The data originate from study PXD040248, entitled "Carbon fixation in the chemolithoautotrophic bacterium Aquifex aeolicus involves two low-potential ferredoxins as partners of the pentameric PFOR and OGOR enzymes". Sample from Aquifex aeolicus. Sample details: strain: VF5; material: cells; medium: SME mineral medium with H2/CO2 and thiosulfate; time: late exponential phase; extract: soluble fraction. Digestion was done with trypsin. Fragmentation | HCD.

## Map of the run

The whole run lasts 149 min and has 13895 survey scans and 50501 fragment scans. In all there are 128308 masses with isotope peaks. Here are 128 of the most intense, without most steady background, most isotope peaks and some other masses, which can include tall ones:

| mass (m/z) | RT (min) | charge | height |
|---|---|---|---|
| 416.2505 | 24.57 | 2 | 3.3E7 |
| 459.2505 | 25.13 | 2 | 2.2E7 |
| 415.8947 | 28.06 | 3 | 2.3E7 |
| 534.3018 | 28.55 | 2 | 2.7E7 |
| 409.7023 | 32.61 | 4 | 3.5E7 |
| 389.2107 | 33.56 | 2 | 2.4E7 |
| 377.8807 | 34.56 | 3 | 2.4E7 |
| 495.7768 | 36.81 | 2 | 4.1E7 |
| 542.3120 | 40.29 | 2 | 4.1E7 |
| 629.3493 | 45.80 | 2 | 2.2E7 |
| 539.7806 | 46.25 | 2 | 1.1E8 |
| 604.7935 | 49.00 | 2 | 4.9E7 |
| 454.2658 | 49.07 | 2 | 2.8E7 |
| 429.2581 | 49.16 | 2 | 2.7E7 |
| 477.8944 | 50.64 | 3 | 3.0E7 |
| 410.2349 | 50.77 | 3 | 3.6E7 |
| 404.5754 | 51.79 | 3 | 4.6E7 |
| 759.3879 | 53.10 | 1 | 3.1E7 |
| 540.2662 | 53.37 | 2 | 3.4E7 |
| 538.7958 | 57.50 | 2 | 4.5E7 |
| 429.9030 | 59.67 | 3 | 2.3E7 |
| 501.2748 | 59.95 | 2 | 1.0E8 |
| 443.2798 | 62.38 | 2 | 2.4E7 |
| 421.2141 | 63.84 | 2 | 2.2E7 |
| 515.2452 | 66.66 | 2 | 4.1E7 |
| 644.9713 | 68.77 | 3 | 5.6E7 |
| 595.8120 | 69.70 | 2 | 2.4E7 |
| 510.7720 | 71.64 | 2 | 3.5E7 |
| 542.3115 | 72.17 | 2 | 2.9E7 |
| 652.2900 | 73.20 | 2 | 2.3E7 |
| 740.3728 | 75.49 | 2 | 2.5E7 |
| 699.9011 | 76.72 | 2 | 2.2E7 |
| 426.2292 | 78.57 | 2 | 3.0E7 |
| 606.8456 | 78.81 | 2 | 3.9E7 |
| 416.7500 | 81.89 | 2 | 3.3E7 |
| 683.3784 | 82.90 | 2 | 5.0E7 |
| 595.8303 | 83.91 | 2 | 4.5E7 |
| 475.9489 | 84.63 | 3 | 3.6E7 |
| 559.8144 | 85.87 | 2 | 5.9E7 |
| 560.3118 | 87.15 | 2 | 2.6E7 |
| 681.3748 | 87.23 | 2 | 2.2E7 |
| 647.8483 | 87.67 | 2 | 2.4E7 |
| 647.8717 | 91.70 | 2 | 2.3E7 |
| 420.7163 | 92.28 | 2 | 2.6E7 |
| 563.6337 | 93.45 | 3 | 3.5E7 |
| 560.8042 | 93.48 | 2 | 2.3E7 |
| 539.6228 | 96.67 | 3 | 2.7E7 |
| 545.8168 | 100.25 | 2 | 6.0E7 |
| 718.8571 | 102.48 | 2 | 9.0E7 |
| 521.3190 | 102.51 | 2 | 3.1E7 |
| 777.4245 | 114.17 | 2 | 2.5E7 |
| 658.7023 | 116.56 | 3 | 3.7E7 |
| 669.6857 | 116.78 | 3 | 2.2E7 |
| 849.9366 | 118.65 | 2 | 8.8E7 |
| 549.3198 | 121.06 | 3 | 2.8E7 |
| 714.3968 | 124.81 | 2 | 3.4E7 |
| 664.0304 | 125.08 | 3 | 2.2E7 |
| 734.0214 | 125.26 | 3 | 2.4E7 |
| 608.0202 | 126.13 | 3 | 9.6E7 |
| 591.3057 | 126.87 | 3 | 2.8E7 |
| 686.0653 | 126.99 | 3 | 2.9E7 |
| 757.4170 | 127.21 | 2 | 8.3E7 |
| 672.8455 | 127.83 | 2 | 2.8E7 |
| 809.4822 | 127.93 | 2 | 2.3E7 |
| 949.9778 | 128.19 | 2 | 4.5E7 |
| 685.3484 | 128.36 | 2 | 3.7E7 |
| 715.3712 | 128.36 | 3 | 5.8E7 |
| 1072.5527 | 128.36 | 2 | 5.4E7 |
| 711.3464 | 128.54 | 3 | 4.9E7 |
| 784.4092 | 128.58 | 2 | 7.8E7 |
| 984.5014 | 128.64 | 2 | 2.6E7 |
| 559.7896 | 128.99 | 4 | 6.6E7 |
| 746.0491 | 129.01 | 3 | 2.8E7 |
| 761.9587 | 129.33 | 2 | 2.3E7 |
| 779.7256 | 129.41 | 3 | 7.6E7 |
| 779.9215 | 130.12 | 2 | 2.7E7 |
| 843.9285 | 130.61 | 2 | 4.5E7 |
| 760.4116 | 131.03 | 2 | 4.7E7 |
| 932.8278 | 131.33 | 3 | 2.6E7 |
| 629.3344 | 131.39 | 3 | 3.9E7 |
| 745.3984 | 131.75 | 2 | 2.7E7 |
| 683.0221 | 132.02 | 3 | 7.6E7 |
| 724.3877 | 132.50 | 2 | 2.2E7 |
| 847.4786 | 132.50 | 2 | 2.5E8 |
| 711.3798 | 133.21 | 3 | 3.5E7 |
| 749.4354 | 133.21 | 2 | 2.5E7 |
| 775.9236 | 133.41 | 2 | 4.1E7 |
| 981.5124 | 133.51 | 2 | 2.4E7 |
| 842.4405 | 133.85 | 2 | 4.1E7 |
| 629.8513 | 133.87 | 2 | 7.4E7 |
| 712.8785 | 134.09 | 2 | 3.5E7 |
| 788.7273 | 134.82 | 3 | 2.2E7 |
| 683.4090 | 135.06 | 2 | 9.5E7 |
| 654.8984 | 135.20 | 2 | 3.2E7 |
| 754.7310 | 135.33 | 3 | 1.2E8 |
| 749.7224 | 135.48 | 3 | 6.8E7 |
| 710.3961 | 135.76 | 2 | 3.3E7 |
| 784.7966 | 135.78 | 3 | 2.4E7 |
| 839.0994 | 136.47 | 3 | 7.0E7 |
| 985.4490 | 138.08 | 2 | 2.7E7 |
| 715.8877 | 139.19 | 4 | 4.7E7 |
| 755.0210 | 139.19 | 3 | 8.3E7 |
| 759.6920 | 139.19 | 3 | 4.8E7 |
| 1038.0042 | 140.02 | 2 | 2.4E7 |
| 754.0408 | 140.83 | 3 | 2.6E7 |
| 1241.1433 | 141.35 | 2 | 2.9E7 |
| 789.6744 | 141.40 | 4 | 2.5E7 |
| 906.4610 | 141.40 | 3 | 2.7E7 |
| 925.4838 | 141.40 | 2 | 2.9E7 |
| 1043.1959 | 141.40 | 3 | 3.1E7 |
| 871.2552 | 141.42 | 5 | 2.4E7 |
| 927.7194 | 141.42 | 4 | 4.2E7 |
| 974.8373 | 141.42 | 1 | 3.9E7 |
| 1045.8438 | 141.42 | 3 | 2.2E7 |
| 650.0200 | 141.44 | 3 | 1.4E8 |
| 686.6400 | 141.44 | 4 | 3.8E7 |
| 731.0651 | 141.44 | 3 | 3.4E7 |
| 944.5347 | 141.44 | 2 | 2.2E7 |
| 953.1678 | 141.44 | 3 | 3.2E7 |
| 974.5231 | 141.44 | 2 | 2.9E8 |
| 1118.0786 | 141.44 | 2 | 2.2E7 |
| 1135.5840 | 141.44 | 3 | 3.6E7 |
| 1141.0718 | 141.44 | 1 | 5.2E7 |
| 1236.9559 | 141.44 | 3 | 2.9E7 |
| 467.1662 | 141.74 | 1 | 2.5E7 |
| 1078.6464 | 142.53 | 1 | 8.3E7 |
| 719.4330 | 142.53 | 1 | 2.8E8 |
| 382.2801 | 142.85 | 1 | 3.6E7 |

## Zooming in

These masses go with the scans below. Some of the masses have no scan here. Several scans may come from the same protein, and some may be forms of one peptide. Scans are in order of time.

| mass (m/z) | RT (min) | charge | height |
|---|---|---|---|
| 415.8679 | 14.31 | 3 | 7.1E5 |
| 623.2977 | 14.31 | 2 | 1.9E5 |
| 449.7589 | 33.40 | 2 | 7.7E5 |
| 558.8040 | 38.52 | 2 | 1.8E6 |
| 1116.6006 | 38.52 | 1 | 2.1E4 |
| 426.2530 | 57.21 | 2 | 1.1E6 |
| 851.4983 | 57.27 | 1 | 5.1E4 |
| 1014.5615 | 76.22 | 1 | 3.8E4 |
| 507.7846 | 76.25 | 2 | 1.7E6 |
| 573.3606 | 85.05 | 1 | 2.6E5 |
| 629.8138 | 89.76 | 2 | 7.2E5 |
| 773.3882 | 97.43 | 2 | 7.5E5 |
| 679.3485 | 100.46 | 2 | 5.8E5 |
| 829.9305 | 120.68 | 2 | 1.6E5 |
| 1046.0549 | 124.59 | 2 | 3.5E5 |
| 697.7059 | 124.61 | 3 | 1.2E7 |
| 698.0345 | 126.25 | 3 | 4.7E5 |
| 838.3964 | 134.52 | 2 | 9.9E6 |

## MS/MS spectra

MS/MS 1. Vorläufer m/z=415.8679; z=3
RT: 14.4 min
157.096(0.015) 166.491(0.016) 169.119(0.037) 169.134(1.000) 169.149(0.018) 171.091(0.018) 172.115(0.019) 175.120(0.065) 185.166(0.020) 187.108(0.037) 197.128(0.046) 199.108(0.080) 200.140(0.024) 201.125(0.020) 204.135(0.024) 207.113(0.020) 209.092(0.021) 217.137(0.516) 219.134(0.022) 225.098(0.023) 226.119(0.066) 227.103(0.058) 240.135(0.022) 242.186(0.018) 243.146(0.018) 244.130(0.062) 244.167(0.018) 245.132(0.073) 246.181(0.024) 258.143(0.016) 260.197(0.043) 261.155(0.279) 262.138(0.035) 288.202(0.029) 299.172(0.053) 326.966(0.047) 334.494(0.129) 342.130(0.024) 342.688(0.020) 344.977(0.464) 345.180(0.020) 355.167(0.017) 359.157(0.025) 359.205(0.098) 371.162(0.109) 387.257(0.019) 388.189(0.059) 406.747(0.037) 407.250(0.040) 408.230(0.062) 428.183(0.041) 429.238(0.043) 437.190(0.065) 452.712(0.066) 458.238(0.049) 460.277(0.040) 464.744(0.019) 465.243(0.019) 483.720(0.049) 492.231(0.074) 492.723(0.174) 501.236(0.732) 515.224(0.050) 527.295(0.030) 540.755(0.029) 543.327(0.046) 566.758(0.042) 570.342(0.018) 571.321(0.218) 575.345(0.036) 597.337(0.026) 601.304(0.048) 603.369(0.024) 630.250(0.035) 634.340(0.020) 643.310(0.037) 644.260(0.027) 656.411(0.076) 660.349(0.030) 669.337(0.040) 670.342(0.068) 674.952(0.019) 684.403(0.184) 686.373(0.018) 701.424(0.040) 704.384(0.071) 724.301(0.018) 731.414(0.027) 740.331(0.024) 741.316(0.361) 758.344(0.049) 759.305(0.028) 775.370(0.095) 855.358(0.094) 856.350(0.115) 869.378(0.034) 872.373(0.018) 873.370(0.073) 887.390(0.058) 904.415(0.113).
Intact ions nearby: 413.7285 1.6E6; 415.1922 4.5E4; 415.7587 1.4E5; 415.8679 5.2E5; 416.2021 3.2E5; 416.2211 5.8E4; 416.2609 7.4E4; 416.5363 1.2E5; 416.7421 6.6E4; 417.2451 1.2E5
Ions assigned: a2+ (217.137), y2-H2O+ (243.146), y2-NH3+ (244.130), b2+ (245.132), y2+ (261.155), y8+++ (334.494), int PED (342.130), y3-NH3+ (359.157), y6++ (388.189), y7++ (452.712), y8-H2O++ (492.231), y8-NH3++ (492.723), y8++ (501.236), int DRQD (515.224), y9++ (566.758), y5+ (660.349), int PEDRQD (741.316), y6-NH3+ (758.344), y6+ (775.370), y7-NH3+ (887.390), y7+ (904.415)
Shortlist:
#1 LMPEDRQDNK (almost certain)
Protein: Uncharacterized protein (aq_199, O66578)

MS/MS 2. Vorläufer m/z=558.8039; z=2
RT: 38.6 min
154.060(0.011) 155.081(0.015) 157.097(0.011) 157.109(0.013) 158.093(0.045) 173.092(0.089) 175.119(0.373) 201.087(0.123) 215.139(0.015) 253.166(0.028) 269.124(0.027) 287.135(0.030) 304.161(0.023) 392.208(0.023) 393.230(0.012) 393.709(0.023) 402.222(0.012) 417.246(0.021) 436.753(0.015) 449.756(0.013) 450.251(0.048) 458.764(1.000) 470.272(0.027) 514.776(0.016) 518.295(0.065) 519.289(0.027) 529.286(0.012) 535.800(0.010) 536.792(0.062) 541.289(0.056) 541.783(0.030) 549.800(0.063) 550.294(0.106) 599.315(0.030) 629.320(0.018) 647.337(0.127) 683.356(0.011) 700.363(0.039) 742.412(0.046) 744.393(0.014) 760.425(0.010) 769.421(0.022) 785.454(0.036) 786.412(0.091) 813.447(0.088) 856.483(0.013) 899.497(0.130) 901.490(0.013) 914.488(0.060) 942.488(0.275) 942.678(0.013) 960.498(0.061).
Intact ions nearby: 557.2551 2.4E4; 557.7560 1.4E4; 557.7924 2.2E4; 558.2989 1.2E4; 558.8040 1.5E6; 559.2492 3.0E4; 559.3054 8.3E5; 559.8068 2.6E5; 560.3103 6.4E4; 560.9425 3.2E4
Ions assigned: y1-H2O+ (157.109), y1-NH3+ (158.093), a2+ (173.092), y1+ (175.119), b2+ (201.087), int TL (215.139), y2-NH3+ (287.135), y2+ (304.161), y6-NH3++ (393.709), y6++ (402.222), y3+ (417.246), y7-H2O++ (449.756), y7-NH3++ (450.251), y7++ (458.764), b4+ (470.272), y8-NH3++ (514.776), y4+ (518.295), precursor-H2O++ (549.800), precursor-NH3++ (550.294), b5+ (599.315), y5-H2O+ (629.320), y5+ (647.337), b6+ (700.363), a7+ (785.454), y6-NH3+ (786.412), b7+ (813.447), y7-NH3+ (899.497), a8+ (914.488), b8+ (942.488)
Shortlist:
#1 AELRETLER (almost certain)
Protein: Uncharacterized protein (aq_199, O66578)

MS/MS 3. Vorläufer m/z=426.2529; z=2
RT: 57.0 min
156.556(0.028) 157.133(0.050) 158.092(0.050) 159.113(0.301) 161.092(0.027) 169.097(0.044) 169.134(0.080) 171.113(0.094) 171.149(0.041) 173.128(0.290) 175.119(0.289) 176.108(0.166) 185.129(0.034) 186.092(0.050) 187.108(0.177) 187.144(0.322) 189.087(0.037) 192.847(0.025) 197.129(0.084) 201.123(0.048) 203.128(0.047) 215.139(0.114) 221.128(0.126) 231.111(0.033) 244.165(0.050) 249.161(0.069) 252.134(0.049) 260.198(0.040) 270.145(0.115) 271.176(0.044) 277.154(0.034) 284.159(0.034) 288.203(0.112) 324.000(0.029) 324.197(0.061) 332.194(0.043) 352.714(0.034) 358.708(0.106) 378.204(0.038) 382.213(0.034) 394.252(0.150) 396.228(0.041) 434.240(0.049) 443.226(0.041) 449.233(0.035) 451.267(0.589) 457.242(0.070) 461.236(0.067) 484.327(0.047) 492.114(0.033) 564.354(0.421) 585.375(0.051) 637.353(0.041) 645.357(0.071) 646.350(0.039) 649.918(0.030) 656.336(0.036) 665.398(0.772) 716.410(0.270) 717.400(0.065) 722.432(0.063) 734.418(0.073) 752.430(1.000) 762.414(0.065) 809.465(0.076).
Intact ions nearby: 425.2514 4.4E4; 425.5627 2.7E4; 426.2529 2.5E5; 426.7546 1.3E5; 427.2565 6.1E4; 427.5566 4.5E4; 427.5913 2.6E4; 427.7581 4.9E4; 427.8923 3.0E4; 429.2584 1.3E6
Ions assigned: y1-NH3+ (158.092), a2+ (159.113), int ST-CO (161.092), b2-H2O+ (169.097), y1+ (175.119), b2+ (187.108), int TL-CO (187.144), int ST (189.087), int TL-H2O (197.129), int TL (215.139), int LY-CO (249.161), b3-H2O+ (270.145), y2-NH3+ (271.176), int LY (277.154), y2+ (288.203), y5-H2O++ (324.197), int TLY (378.204), y3-NH3+ (434.240), y3+ (451.267), y4+ (564.354), y5+ (665.398), y6-H2O+ (734.418), y6+ (752.430)
Shortlist:
#1 VSTLYLR (almost certain)
Protein: Uncharacterized protein (aq_199, O66578)

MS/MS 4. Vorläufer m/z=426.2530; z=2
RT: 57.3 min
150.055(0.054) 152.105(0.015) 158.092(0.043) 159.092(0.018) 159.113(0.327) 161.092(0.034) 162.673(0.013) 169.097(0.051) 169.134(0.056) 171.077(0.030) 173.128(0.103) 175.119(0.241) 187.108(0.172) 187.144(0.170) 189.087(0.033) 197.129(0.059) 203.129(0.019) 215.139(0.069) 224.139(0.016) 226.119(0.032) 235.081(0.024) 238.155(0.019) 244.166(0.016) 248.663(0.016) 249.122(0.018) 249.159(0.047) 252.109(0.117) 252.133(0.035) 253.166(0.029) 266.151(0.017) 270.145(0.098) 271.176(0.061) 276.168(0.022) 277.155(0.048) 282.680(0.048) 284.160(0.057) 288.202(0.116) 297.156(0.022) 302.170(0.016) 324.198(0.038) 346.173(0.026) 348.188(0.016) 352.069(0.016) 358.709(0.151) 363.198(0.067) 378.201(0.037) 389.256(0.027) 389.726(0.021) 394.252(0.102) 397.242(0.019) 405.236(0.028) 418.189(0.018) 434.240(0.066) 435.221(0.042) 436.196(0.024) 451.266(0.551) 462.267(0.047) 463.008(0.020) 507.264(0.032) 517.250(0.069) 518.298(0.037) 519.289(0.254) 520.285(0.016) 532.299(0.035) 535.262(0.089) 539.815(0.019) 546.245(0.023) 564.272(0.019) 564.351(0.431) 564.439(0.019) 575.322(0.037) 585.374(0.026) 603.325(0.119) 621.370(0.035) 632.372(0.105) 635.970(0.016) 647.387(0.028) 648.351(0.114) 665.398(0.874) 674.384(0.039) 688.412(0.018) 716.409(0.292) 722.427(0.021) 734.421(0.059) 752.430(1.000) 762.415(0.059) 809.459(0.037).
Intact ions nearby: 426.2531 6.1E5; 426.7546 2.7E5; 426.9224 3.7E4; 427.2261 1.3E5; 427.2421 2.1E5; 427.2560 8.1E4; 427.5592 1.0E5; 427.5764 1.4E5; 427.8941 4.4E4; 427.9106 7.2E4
The same precursor as scan 3 and at about the same time. Shared peaks include that scan's b2+, y1+, y2+, y3+, y4+, y5+ and y6+.
Ions assigned: y1-NH3+ (158.092), a2+ (159.113), int ST-CO (161.092), b2-H2O+ (169.097), int ST-H2O (171.077), y1+ (175.119), b2+ (187.108), int TL-CO (187.144), int ST (189.087), int TL-H2O (197.129), int TL (215.139), int LY-CO (249.159), b3-H2O+ (270.145), y2-NH3+ (271.176), int LY (277.155), y4++ (282.680), int STL-H2O (284.160), y2+ (288.202), int STL (302.170), y5-H2O++ (324.198), int TLY (378.201), y3-NH3+ (434.240), y3+ (451.266), y4+ (564.351), y5-H2O+ (647.387), y5+ (665.398), y6-H2O+ (734.421), y6+ (752.430)
Shortlist:
#1 VSTLYLR (almost certain)
Protein: Uncharacterized protein (aq_199, O66578)

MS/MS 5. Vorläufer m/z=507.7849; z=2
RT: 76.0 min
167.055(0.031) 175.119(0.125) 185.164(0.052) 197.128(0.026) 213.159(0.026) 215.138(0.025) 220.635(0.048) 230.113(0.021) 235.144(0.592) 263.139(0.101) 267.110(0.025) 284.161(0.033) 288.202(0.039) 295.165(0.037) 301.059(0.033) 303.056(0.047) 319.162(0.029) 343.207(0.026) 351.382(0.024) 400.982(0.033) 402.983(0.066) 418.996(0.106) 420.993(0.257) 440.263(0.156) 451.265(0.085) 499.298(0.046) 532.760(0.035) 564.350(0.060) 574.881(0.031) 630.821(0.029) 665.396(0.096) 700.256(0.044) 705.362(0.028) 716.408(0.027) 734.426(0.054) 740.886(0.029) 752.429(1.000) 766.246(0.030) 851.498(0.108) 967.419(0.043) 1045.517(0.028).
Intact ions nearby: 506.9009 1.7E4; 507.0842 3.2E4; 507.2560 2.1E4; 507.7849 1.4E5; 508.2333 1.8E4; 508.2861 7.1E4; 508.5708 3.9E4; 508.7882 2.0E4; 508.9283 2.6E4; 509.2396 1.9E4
Compared with scan 4, this peptide measures about 163.06 Da heavier. Recurring here: that scan's y1+, y2+, y3+, y4+, y5+ and y6+.
Ions assigned: y1+ (175.119), int TL-H2O (197.128), int TL (215.138), a2+ (235.144), b2+ (263.139), y2+ (288.202), y3+ (451.265), y4+ (564.350), y5+ (665.396), y6-H2O+ (734.426), y6+ (752.429), y7+ (851.498)
Shortlist:
#1 YVSTLYLR (almost certain)
Protein: Uncharacterized protein (aq_199, O66578)

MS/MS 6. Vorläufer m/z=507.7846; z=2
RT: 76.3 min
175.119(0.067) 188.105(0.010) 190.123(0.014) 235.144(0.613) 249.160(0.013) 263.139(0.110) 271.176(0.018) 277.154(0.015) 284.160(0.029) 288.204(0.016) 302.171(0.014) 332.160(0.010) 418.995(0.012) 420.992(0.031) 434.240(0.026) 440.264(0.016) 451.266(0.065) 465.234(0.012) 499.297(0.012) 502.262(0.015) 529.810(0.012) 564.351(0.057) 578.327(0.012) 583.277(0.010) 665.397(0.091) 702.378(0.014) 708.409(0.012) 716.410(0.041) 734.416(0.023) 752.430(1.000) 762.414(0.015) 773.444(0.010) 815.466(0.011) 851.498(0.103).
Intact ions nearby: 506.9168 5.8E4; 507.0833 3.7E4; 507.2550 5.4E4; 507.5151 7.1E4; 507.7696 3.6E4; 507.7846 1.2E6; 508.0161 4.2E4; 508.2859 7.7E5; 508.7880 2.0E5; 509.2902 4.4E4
The same precursor as scan 5 and at about the same time. Shared peaks include scan 5's b2+, y1+, y2+, y3+, y4+, y5+, y6+ and y7+.
Ions assigned: y1+ (175.119), a2+ (235.144), int LY-CO (249.160), b2+ (263.139), y2-NH3+ (271.176), int LY (277.154), int STL-H2O (284.160), y2+ (288.204), int STL (302.171), b3-H2O+ (332.160), y3-NH3+ (434.240), y3+ (451.266), int STLY (465.234), y4+ (564.351), y5+ (665.397), y6-H2O+ (734.416), y6+ (752.430), y7+ (851.498)
Shortlist:
#1 YVSTLYLR (almost certain)
Protein: Uncharacterized protein (aq_199, O66578)

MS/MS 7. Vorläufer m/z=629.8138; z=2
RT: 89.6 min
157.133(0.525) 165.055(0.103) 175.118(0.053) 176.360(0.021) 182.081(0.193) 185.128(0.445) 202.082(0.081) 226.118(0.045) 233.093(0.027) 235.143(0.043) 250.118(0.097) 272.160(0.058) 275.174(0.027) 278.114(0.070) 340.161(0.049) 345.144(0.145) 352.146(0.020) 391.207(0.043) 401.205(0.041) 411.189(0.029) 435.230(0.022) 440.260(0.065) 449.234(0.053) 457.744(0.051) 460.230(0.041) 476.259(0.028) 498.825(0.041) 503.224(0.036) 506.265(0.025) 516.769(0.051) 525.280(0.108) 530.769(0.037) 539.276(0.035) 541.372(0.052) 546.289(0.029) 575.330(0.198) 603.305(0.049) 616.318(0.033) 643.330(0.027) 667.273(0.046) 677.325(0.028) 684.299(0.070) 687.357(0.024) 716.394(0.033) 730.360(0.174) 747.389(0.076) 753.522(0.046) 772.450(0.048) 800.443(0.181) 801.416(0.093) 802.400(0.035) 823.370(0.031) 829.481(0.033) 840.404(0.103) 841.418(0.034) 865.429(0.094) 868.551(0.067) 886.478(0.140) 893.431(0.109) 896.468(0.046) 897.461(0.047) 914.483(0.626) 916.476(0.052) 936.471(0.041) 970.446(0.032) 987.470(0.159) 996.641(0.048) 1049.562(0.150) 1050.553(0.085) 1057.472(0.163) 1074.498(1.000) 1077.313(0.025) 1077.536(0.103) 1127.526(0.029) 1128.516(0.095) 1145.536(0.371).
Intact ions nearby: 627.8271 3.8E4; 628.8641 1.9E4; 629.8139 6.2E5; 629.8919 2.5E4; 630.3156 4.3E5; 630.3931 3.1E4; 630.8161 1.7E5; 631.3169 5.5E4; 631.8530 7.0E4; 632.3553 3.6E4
Ions assigned: a2+ (157.133), y1+ (182.081), b2+ (185.128), int PQ (226.118), int NY-CO (250.118), b3+ (272.160), int NY (278.114), int PQN (340.161), y2+ (345.144), int SFR (391.207), b8-NH3++ (449.234), b8++ (457.744), int PQNY (503.224), b9-NH3++ (530.769), b9++ (539.276), b5+ (575.330), y5-NH3+ (667.273), y5+ (684.299), a7+ (772.450), b7+ (800.443), y6-NH3+ (823.370), y6+ (840.404), b8-H2O+ (896.468), b8-NH3+ (897.461), b8+ (914.483), y7-NH3+ (970.446), y7+ (987.470), y8-NH3+ (1057.472), y8+ (1074.498), y9-H2O+ (1127.526), y9-NH3+ (1128.516), y9+ (1145.536)
Shortlist:
#1 LASFRPQNYY (almost certain)
Protein: Uncharacterized protein (aq_199, O66578)

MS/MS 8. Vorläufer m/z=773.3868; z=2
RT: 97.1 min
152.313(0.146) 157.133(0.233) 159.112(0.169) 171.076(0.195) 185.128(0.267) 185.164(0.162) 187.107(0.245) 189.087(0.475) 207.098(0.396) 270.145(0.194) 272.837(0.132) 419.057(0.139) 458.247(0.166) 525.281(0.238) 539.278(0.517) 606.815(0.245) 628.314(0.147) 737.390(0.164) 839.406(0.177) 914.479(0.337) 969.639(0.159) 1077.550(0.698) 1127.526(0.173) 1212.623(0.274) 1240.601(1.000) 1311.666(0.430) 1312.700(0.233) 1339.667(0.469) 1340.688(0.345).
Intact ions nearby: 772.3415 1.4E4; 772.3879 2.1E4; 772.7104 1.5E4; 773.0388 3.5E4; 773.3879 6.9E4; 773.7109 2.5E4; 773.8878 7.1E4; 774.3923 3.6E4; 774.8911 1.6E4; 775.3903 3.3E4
Relative to scan 7, this peptide measures about 287.15 Da heavier. Recurring here: that scan's b2+, b8+ and b9++. Moved by the same mass: scan 7's y6+ to 1127.526 (y9+ here).
Ions assigned: a2+ (157.133), int VS-CO (159.112), b2+ (185.128), int VS (187.107), y2-H2O+ (189.087), y2+ (207.098), b9++ (539.278), b8+ (914.479), b9+ (1077.550), y9+ (1127.526), b10+ (1240.601), b11+ (1339.667)
Shortlist:
#1 LASFRPQNYYVST (almost certain)
Protein: Uncharacterized protein (aq_199, O66578)

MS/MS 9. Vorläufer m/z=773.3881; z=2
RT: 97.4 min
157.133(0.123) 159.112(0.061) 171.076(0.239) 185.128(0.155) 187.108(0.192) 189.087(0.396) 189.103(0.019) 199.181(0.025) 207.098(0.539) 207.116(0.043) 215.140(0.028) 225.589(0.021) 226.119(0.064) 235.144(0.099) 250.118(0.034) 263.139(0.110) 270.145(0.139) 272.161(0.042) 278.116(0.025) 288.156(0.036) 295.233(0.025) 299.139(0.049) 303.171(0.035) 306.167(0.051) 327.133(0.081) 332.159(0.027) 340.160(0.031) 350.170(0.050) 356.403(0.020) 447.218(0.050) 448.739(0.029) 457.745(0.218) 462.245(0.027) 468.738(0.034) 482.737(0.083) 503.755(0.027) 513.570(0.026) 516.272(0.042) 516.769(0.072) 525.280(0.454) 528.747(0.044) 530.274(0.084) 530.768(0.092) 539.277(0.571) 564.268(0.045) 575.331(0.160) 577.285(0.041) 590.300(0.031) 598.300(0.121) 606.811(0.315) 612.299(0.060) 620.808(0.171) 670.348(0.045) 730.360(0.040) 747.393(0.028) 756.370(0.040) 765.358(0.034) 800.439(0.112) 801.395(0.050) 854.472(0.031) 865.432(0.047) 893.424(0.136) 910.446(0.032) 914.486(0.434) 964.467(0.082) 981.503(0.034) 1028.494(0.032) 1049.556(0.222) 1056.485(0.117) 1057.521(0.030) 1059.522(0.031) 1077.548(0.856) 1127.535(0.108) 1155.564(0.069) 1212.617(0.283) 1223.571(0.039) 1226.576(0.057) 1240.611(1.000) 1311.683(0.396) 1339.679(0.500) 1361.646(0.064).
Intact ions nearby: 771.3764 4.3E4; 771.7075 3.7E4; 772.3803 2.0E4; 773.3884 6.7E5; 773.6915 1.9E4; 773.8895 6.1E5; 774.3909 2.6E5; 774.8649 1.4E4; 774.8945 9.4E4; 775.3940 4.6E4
Same precursor as scan 8 and at about the same time. Recurring here: scan 8's b2+, b8+, b9+, b9++, b10+, b11+ and y2+.
Ions assigned: a2+ (157.133), int VS-CO (159.112), b2+ (185.128), int VS (187.108), y2-H2O+ (189.087), y2+ (207.098), int PQ (226.119), int YV-CO (235.144), int YV (263.139), b3+ (272.161), y3-H2O+ (288.156), int YY-CO (299.139), y3+ (306.167), int YY (327.133), int YVS-H2O (332.159), int PQN (340.160), int YVS (350.170), b8-H2O++ (448.739), b8++ (457.745), int ASFR (462.245), b9-H2O++ (530.274), b9-NH3++ (530.768), b9++ (539.277), b5+ (575.331), b10-NH3++ (612.299), b10++ (620.808), b11++ (670.348), int PQNYYV (765.358), b7+ (800.439), b8+ (914.486), a9+ (1049.556), b9+ (1077.548), a10+ (1212.617), b10+ (1240.611), a11+ (1311.683), b11+ (1339.679), y11+ (1361.646)
Shortlist:
#1 LASFRPQNYYVST (almost certain)
Protein: Uncharacterized protein (aq_199, O66578)

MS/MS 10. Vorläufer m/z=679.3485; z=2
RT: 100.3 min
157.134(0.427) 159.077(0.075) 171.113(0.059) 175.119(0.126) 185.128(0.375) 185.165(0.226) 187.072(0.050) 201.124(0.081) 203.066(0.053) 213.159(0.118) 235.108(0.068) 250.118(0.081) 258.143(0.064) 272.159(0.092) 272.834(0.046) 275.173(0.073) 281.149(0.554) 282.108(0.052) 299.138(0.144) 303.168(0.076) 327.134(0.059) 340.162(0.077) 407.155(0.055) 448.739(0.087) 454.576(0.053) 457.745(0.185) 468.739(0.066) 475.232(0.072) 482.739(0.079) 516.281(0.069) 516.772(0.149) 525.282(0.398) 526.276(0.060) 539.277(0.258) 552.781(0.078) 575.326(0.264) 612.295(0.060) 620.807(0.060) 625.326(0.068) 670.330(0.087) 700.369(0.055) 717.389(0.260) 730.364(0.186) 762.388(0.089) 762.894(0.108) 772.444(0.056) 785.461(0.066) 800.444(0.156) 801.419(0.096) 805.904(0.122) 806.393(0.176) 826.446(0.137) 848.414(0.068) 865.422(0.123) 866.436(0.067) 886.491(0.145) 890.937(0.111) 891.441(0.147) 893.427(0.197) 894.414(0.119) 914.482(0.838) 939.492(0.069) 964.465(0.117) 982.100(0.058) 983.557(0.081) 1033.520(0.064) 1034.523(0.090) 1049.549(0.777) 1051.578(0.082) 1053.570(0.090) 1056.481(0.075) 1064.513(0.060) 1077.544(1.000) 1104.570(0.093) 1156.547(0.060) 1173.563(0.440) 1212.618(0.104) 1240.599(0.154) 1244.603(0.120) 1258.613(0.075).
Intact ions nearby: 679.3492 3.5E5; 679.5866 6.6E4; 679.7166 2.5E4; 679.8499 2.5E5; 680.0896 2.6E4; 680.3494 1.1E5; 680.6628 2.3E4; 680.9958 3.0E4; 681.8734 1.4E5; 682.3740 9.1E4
Compared with scan 7, the neutral mass is about 99.07 Da heavier. Shared peaks include that scan's b2+, b3+, b5+, b7+, b8+, b8++ and b9++. Moved by the same mass: that scan's y1+ to 281.149 (y2+ here), y8+ to 1173.563 (y9+ here), y9+ to 1244.603 (y10+ here).
Ions assigned: a2+ (157.134), int AS (159.077), b2+ (185.128), int SF (235.108), b3+ (272.159), y2+ (281.149), int YY-CO (299.138), int YY (327.134), int PQN (340.162), b8-H2O++ (448.739), b8++ (457.745), b9++ (539.277), b5+ (575.326), b10-NH3++ (612.295), b10++ (620.807), a7+ (772.444), b7+ (800.444), a8+ (886.491), b8+ (914.482), a9+ (1049.549), b9+ (1077.544), y9-NH3+ (1156.547), y9+ (1173.563), a10+ (1212.618), b10+ (1240.599), y10+ (1244.603)
Shortlist:
#1 LASFRPQNYYV (almost certain)
Protein: Uncharacterized protein (aq_199, O66578)

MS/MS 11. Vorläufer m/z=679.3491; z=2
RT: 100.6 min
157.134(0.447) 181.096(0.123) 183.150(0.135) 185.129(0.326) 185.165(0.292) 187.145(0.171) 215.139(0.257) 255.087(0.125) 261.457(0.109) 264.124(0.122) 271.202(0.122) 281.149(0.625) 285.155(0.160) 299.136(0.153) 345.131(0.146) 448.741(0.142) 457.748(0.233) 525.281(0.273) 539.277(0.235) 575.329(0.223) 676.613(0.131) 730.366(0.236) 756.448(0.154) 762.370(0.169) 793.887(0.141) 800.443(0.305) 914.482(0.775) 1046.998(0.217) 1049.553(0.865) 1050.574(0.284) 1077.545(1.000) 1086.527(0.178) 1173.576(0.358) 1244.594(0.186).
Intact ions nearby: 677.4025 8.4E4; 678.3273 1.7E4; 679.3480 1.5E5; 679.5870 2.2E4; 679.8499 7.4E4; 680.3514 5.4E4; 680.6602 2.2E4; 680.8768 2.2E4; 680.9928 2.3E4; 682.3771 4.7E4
The same precursor as scan 10 and at about the same time. The peaks in common include that scan's b7+, b8+, b8++, b9+, b9++, y2+, y9+ and y10+.
Ions assigned: a2+ (157.134), b2+ (185.129), y2+ (281.149), b8-H2O++ (448.741), b8++ (457.748), b9++ (539.277), b5+ (575.329), b7+ (800.443), b8+ (914.482), a9+ (1049.553), b9+ (1077.545), y8+ (1086.527), y9+ (1173.576), y10+ (1244.594)
Shortlist:
#1 LASFRPQNYYV (almost certain)
Protein: Uncharacterized protein (aq_199, O66578)

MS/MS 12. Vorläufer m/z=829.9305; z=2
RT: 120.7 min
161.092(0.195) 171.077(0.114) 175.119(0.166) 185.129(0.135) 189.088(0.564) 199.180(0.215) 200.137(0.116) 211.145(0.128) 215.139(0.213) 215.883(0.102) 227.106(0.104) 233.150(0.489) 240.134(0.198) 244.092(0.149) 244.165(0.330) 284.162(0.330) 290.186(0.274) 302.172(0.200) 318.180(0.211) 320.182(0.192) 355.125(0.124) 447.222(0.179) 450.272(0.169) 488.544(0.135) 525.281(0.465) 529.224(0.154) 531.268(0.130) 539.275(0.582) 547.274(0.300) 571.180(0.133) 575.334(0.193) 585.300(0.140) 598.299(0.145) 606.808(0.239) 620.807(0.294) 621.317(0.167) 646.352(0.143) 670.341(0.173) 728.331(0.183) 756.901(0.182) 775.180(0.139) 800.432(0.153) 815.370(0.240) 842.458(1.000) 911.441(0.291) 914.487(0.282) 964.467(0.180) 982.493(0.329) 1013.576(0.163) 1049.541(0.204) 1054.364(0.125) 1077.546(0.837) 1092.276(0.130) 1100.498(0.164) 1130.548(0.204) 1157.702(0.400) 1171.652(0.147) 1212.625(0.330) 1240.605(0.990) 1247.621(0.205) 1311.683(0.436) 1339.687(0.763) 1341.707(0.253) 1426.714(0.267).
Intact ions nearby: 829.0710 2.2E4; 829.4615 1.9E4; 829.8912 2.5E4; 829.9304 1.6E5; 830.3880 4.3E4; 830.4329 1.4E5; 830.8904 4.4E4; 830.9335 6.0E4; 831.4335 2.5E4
Compared with scan 9, this peptide measures about 113.08 Da heavier. Shared peaks include scan 9's b7+, b8+, b9+, b9++, b10+, b10++, b11+ and b11++. Shifted by that mass: that scan's y2+ to 320.182 (y3+ here).
Ions assigned: b2+ (185.129), y2-H2O+ (215.139), y2+ (233.150), a3+ (244.165), y3-H2O+ (302.172), y3+ (320.182), b9++ (539.275), b5+ (575.334), b10++ (620.807), b11++ (670.341), b7+ (800.432), b8+ (914.487), b9+ (1077.546), b10+ (1240.605), a11+ (1311.683), b11+ (1339.687), b12+ (1426.714)
Shortlist:
#1 LASFRPQNYYVSTL (almost certain)
Protein: Uncharacterized protein (aq_199, O66578)

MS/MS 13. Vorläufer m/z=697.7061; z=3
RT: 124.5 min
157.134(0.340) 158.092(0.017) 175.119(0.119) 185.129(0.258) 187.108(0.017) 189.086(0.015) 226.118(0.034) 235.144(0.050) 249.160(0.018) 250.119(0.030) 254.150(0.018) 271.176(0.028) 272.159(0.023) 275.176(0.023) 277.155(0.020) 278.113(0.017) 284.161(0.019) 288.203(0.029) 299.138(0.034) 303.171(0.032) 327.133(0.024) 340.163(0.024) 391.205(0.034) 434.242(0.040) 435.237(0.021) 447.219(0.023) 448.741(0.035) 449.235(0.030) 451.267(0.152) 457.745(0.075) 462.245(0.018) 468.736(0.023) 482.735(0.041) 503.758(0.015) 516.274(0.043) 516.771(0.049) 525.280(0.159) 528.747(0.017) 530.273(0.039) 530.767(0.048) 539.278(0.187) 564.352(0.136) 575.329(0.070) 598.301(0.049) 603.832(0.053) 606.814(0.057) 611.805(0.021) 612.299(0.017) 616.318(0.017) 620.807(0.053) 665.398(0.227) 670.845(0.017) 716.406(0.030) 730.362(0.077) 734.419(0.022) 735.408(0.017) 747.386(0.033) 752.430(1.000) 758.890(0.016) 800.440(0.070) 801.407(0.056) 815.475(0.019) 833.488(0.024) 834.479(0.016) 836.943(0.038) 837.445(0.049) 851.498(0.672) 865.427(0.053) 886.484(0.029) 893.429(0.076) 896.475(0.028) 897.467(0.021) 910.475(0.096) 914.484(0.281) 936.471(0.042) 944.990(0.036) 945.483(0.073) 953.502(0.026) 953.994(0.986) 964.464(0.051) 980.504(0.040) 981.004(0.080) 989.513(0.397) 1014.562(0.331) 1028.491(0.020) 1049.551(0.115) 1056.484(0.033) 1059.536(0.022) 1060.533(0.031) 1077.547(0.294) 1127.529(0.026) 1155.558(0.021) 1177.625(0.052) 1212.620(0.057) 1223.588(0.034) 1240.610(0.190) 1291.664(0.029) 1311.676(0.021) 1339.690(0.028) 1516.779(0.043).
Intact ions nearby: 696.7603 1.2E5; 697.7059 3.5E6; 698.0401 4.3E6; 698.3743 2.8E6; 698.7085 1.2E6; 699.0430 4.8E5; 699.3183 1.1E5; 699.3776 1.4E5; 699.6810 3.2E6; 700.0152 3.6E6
Relative to scan 12, the neutral mass is about 432.25 Da heavier. Shared peaks include that scan's b5+, b7+, b8+, b9+, b9++, b10+, b10++ and b11+. Shifted by that mass: that scan's y2+ to 665.398 (y5+ here), y3+ to 752.430 (y6+ here).
Ions assigned: a2+ (157.134), y1-NH3+ (158.092), y1+ (175.119), b2+ (185.129), int VS (187.108), int ST (189.086), int PQ (226.118), int LY-CO (249.160), int NY-CO (250.119), b3-H2O+ (254.150), y2-NH3+ (271.176), b3+ (272.159), int LY (277.155), int NY (278.113), y2+ (288.203), int YY-CO (299.138), int YY (327.133), int PQN (340.163), y3-NH3+ (434.242), b8-H2O++ (448.741), b8-NH3++ (449.235), y3+ (451.267), b8++ (457.745), int ASFR (462.245), b9-H2O++ (530.273), b9-NH3++ (530.767), b9++ (539.278), y4+ (564.352), b5+ (575.329), b10-H2O++ (611.805), b10-NH3++ (612.299), b10++ (620.807), y5+ (665.398), y6-H2O+ (734.419), y6-NH3+ (735.408), y6+ (752.430), y12++ (758.890), b7+ (800.440), y7-H2O+ (833.488), y7-NH3+ (834.479), y13++ (836.943), y13++ M+1 (837.445), y7+ (851.498), a8+ (886.484), b8-H2O+ (896.475), y14++ (910.475), b8+ (914.484), y15-H2O++ (944.990), y15-NH3++ (945.483), y15++ (953.994), y16-H2O++ (980.504), y16-NH3++ (981.004), y16++ (989.513), y8+ (1014.562), a9+ (1049.551), b9-H2O+ (1059.536), b9+ (1077.547), y9+ (1177.625), a10+ (1212.620), b10-NH3+ (1223.588), b10+ (1240.610), y10+ (1291.664), a11+ (1311.676), b11+ (1339.690), y12+ (1516.779)
Shortlist:
#1 LASFRPQNYYVSTLYLR (almost certain)
Protein: Uncharacterized protein (aq_199, O66578)

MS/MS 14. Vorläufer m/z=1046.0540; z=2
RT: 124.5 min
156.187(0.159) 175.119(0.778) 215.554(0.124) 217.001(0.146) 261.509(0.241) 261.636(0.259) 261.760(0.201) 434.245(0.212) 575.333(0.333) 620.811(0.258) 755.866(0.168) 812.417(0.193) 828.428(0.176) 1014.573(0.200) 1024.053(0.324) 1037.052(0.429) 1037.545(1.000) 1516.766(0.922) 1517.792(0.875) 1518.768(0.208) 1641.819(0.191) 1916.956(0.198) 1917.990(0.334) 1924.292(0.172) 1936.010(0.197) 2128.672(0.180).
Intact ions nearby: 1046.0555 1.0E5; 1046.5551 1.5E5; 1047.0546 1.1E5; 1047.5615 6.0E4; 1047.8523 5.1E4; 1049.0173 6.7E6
The same neutral mass as scan 13, at another charge and at about the same time. Recurring here: scan 13's b5+, b10++, y1+, y8+ and y12+.
Ions assigned: y1+ (175.119), y3-NH3+ (434.245), b5+ (575.333), b10++ (620.811), b13-NH3++ (755.866), b14-NH3++ (812.417), y13-NH3++ (828.428), y8+ (1014.573), precursor-H2O++ (1037.052), precursor-NH3++ (1037.545), y12+ (1516.766), b16+ (1916.956)
Shortlist:
#1 LASFRPQNYYVSTLYLR (highly likely)
Protein: Uncharacterized protein (aq_199, O66578)

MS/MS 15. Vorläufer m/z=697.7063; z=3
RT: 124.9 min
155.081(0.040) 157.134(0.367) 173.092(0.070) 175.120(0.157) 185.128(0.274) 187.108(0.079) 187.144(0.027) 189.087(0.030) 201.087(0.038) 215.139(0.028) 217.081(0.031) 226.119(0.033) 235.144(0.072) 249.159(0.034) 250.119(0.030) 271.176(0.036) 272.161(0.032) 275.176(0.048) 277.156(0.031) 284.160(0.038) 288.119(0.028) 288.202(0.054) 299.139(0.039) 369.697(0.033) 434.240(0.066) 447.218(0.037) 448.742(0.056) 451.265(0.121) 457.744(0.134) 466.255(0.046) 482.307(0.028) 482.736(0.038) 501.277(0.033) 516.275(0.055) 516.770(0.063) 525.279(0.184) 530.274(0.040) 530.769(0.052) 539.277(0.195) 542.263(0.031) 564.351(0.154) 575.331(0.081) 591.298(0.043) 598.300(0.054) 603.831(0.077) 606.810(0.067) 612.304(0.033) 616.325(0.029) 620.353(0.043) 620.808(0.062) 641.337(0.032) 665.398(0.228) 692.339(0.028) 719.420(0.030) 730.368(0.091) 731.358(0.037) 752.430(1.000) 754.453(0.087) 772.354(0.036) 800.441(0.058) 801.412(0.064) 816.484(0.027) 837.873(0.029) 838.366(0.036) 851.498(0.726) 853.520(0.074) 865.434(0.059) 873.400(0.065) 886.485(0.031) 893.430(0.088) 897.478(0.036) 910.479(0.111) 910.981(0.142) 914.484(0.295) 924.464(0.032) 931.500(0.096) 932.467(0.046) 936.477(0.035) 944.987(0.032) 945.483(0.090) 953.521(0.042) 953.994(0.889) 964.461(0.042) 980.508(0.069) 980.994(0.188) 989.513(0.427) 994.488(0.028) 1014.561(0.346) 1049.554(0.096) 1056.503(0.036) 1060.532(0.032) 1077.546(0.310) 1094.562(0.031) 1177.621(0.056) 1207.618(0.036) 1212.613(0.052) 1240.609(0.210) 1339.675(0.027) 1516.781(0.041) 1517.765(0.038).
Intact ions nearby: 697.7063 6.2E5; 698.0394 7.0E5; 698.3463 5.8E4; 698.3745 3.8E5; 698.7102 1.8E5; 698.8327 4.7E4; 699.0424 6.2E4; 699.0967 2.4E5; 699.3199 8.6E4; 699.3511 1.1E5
The same precursor as scan 13 and at about the same time. Shared peaks include that scan's y6+, y7+, y8+, y9+, y12+, y14++, y15++ and y16++.
Ions assigned: a2+ (157.134), y1+ (175.120), b2+ (185.128), int VS (187.108), int TL-CO (187.144), int ST (189.087), int TL (215.139), int PQ (226.119), int LY-CO (249.159), y2-NH3+ (271.176), b3+ (272.161), int LY (277.156), y2+ (288.202), y3-NH3+ (434.240), b8-H2O++ (448.742), y3+ (451.265), b8++ (457.744), b9-H2O++ (530.274), b9-NH3++ (530.769), b9++ (539.277), y4+ (564.351), b5+ (575.331), b10++ (620.808), y5+ (665.398), y6+ (752.430), b7+ (800.441), y7+ (851.498), a8+ (886.485), y14++ (910.479), y14++ M+1 (910.981), b8+ (914.484), y15-H2O++ (944.987), y15-NH3++ (945.483), y15++ (953.994), y16-H2O++ (980.508), y16-NH3++ (980.994), y16++ (989.513), y8+ (1014.561), a9+ (1049.554), b9+ (1077.546), y9+ (1177.621), a10+ (1212.613), b10+ (1240.609), b11+ (1339.675), y12+ (1516.781)
Shortlist:
#1 LASFRPQNYYVSTLYLR (almost certain)
Protein: Uncharacterized protein (aq_199, O66578)

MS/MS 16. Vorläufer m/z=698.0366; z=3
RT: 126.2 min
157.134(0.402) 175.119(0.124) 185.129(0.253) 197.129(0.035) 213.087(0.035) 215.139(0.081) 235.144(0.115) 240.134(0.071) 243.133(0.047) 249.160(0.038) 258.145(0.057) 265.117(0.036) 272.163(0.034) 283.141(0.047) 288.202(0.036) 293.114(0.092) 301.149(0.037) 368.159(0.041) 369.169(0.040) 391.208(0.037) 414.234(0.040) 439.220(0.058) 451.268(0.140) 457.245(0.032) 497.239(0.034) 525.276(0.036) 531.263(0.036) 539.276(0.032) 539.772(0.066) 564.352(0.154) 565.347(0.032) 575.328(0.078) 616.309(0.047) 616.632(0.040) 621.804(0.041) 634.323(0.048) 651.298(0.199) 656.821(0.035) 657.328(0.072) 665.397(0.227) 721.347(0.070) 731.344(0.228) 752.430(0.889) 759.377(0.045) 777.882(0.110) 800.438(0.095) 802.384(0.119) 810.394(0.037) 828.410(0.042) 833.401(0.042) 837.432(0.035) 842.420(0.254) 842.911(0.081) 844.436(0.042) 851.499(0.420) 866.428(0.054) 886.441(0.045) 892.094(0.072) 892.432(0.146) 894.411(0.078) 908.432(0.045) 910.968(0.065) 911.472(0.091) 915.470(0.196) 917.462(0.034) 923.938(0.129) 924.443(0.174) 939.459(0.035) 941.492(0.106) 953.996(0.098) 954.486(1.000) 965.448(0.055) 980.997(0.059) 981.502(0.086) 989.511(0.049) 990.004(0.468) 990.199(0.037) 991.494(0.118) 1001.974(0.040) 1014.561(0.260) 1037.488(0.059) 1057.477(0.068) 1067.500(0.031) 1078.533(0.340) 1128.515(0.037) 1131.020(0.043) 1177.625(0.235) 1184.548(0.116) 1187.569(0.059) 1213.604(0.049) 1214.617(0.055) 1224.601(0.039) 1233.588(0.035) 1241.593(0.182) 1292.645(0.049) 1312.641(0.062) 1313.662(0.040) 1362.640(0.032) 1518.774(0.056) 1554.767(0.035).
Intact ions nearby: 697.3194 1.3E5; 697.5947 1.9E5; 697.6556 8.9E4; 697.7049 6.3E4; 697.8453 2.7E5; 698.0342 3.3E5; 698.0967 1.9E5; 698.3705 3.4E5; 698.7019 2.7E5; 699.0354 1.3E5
Relative to scan 15, this peptide measures about 0.99 Da heavier. Shared peaks include scan 15's y2+, y3+, y4+, y5+, y6+, y7+, y8+ and y9+. Shifted by that mass, divided by the ion's charge: that scan's b8+ to 915.470, b9+ to 1078.533, b9++ to 539.772, b10+ to 1241.593, y14++ to 910.968.
Ions assigned: a2+ (157.134), y1+ (175.119), b2+ (185.129), int TL-H2O (197.129), int TL (215.139), b3+ (272.163), y2+ (288.202), int SFR (391.208), y3+ (451.268), b9++ (539.772), y4+ (564.352), b5+ (575.328), y5+ (665.397), y6+ (752.430), y12++ (759.377), b7+ (800.438), y13++ (837.432), y7+ (851.499), y14++ (910.968), y14++ M+1 (911.472), b8+ (915.470), y15++ (954.486), y16-H2O++ (980.997), y16-H2O++ M+1 (981.502), y16++ (990.004), y8+ (1014.561), b9+ (1078.533), y9+ (1177.625), a10+ (1213.604), a10+ M+1 (1214.617), b10+ (1241.593), y10+ (1292.645)
Shortlist:
#1 LASFRPQN[Deamidated]YYVSTLYLR (almost certain)
Protein: Uncharacterized protein (aq_199, O66578)

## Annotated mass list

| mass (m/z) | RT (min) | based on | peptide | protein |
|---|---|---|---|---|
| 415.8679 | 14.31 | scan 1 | LMPEDRQDNK | Uncharacterized protein (O66578) |
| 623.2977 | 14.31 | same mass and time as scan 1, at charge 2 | LMPEDRQDNK | Uncharacterized protein (O66578) |
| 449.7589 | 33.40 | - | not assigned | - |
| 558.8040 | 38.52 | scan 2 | AELRETLER | Uncharacterized protein (O66578) |
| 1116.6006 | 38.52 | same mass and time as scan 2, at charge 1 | AELRETLER | Uncharacterized protein (O66578) |
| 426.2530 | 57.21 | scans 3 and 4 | VSTLYLR | Uncharacterized protein (O66578) |
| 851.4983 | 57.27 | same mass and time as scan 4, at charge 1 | VSTLYLR | Uncharacterized protein (O66578) |
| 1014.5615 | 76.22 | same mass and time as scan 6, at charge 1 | YVSTLYLR | Uncharacterized protein (O66578) |
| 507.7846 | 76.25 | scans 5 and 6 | YVSTLYLR | Uncharacterized protein (O66578) |
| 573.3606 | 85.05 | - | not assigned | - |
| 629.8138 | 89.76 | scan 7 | LASFRPQNYY | Uncharacterized protein (O66578) |
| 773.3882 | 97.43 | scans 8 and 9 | LASFRPQNYYVST | Uncharacterized protein (O66578) |
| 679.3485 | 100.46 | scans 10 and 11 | LASFRPQNYYV | Uncharacterized protein (O66578) |
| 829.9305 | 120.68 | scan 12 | LASFRPQNYYVSTL | Uncharacterized protein (O66578) |
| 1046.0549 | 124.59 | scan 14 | LASFRPQNYYVSTLYLR | Uncharacterized protein (O66578) |
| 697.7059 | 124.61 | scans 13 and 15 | LASFRPQNYYVSTLYLR | Uncharacterized protein (O66578) |
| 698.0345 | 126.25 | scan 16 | LASFRPQN[Deamidated]YYVSTLYLR | Uncharacterized protein (O66578) |
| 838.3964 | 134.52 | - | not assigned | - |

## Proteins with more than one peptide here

- Scans 1, 2, 3, 4, 5, 6, 7, 8, 9, 10, 11, 12, 13, 14, 15 and 16: 9 peptides of Uncharacterized protein (aq_199, O66578). These scans cover residues 2-37 of its 407 residues.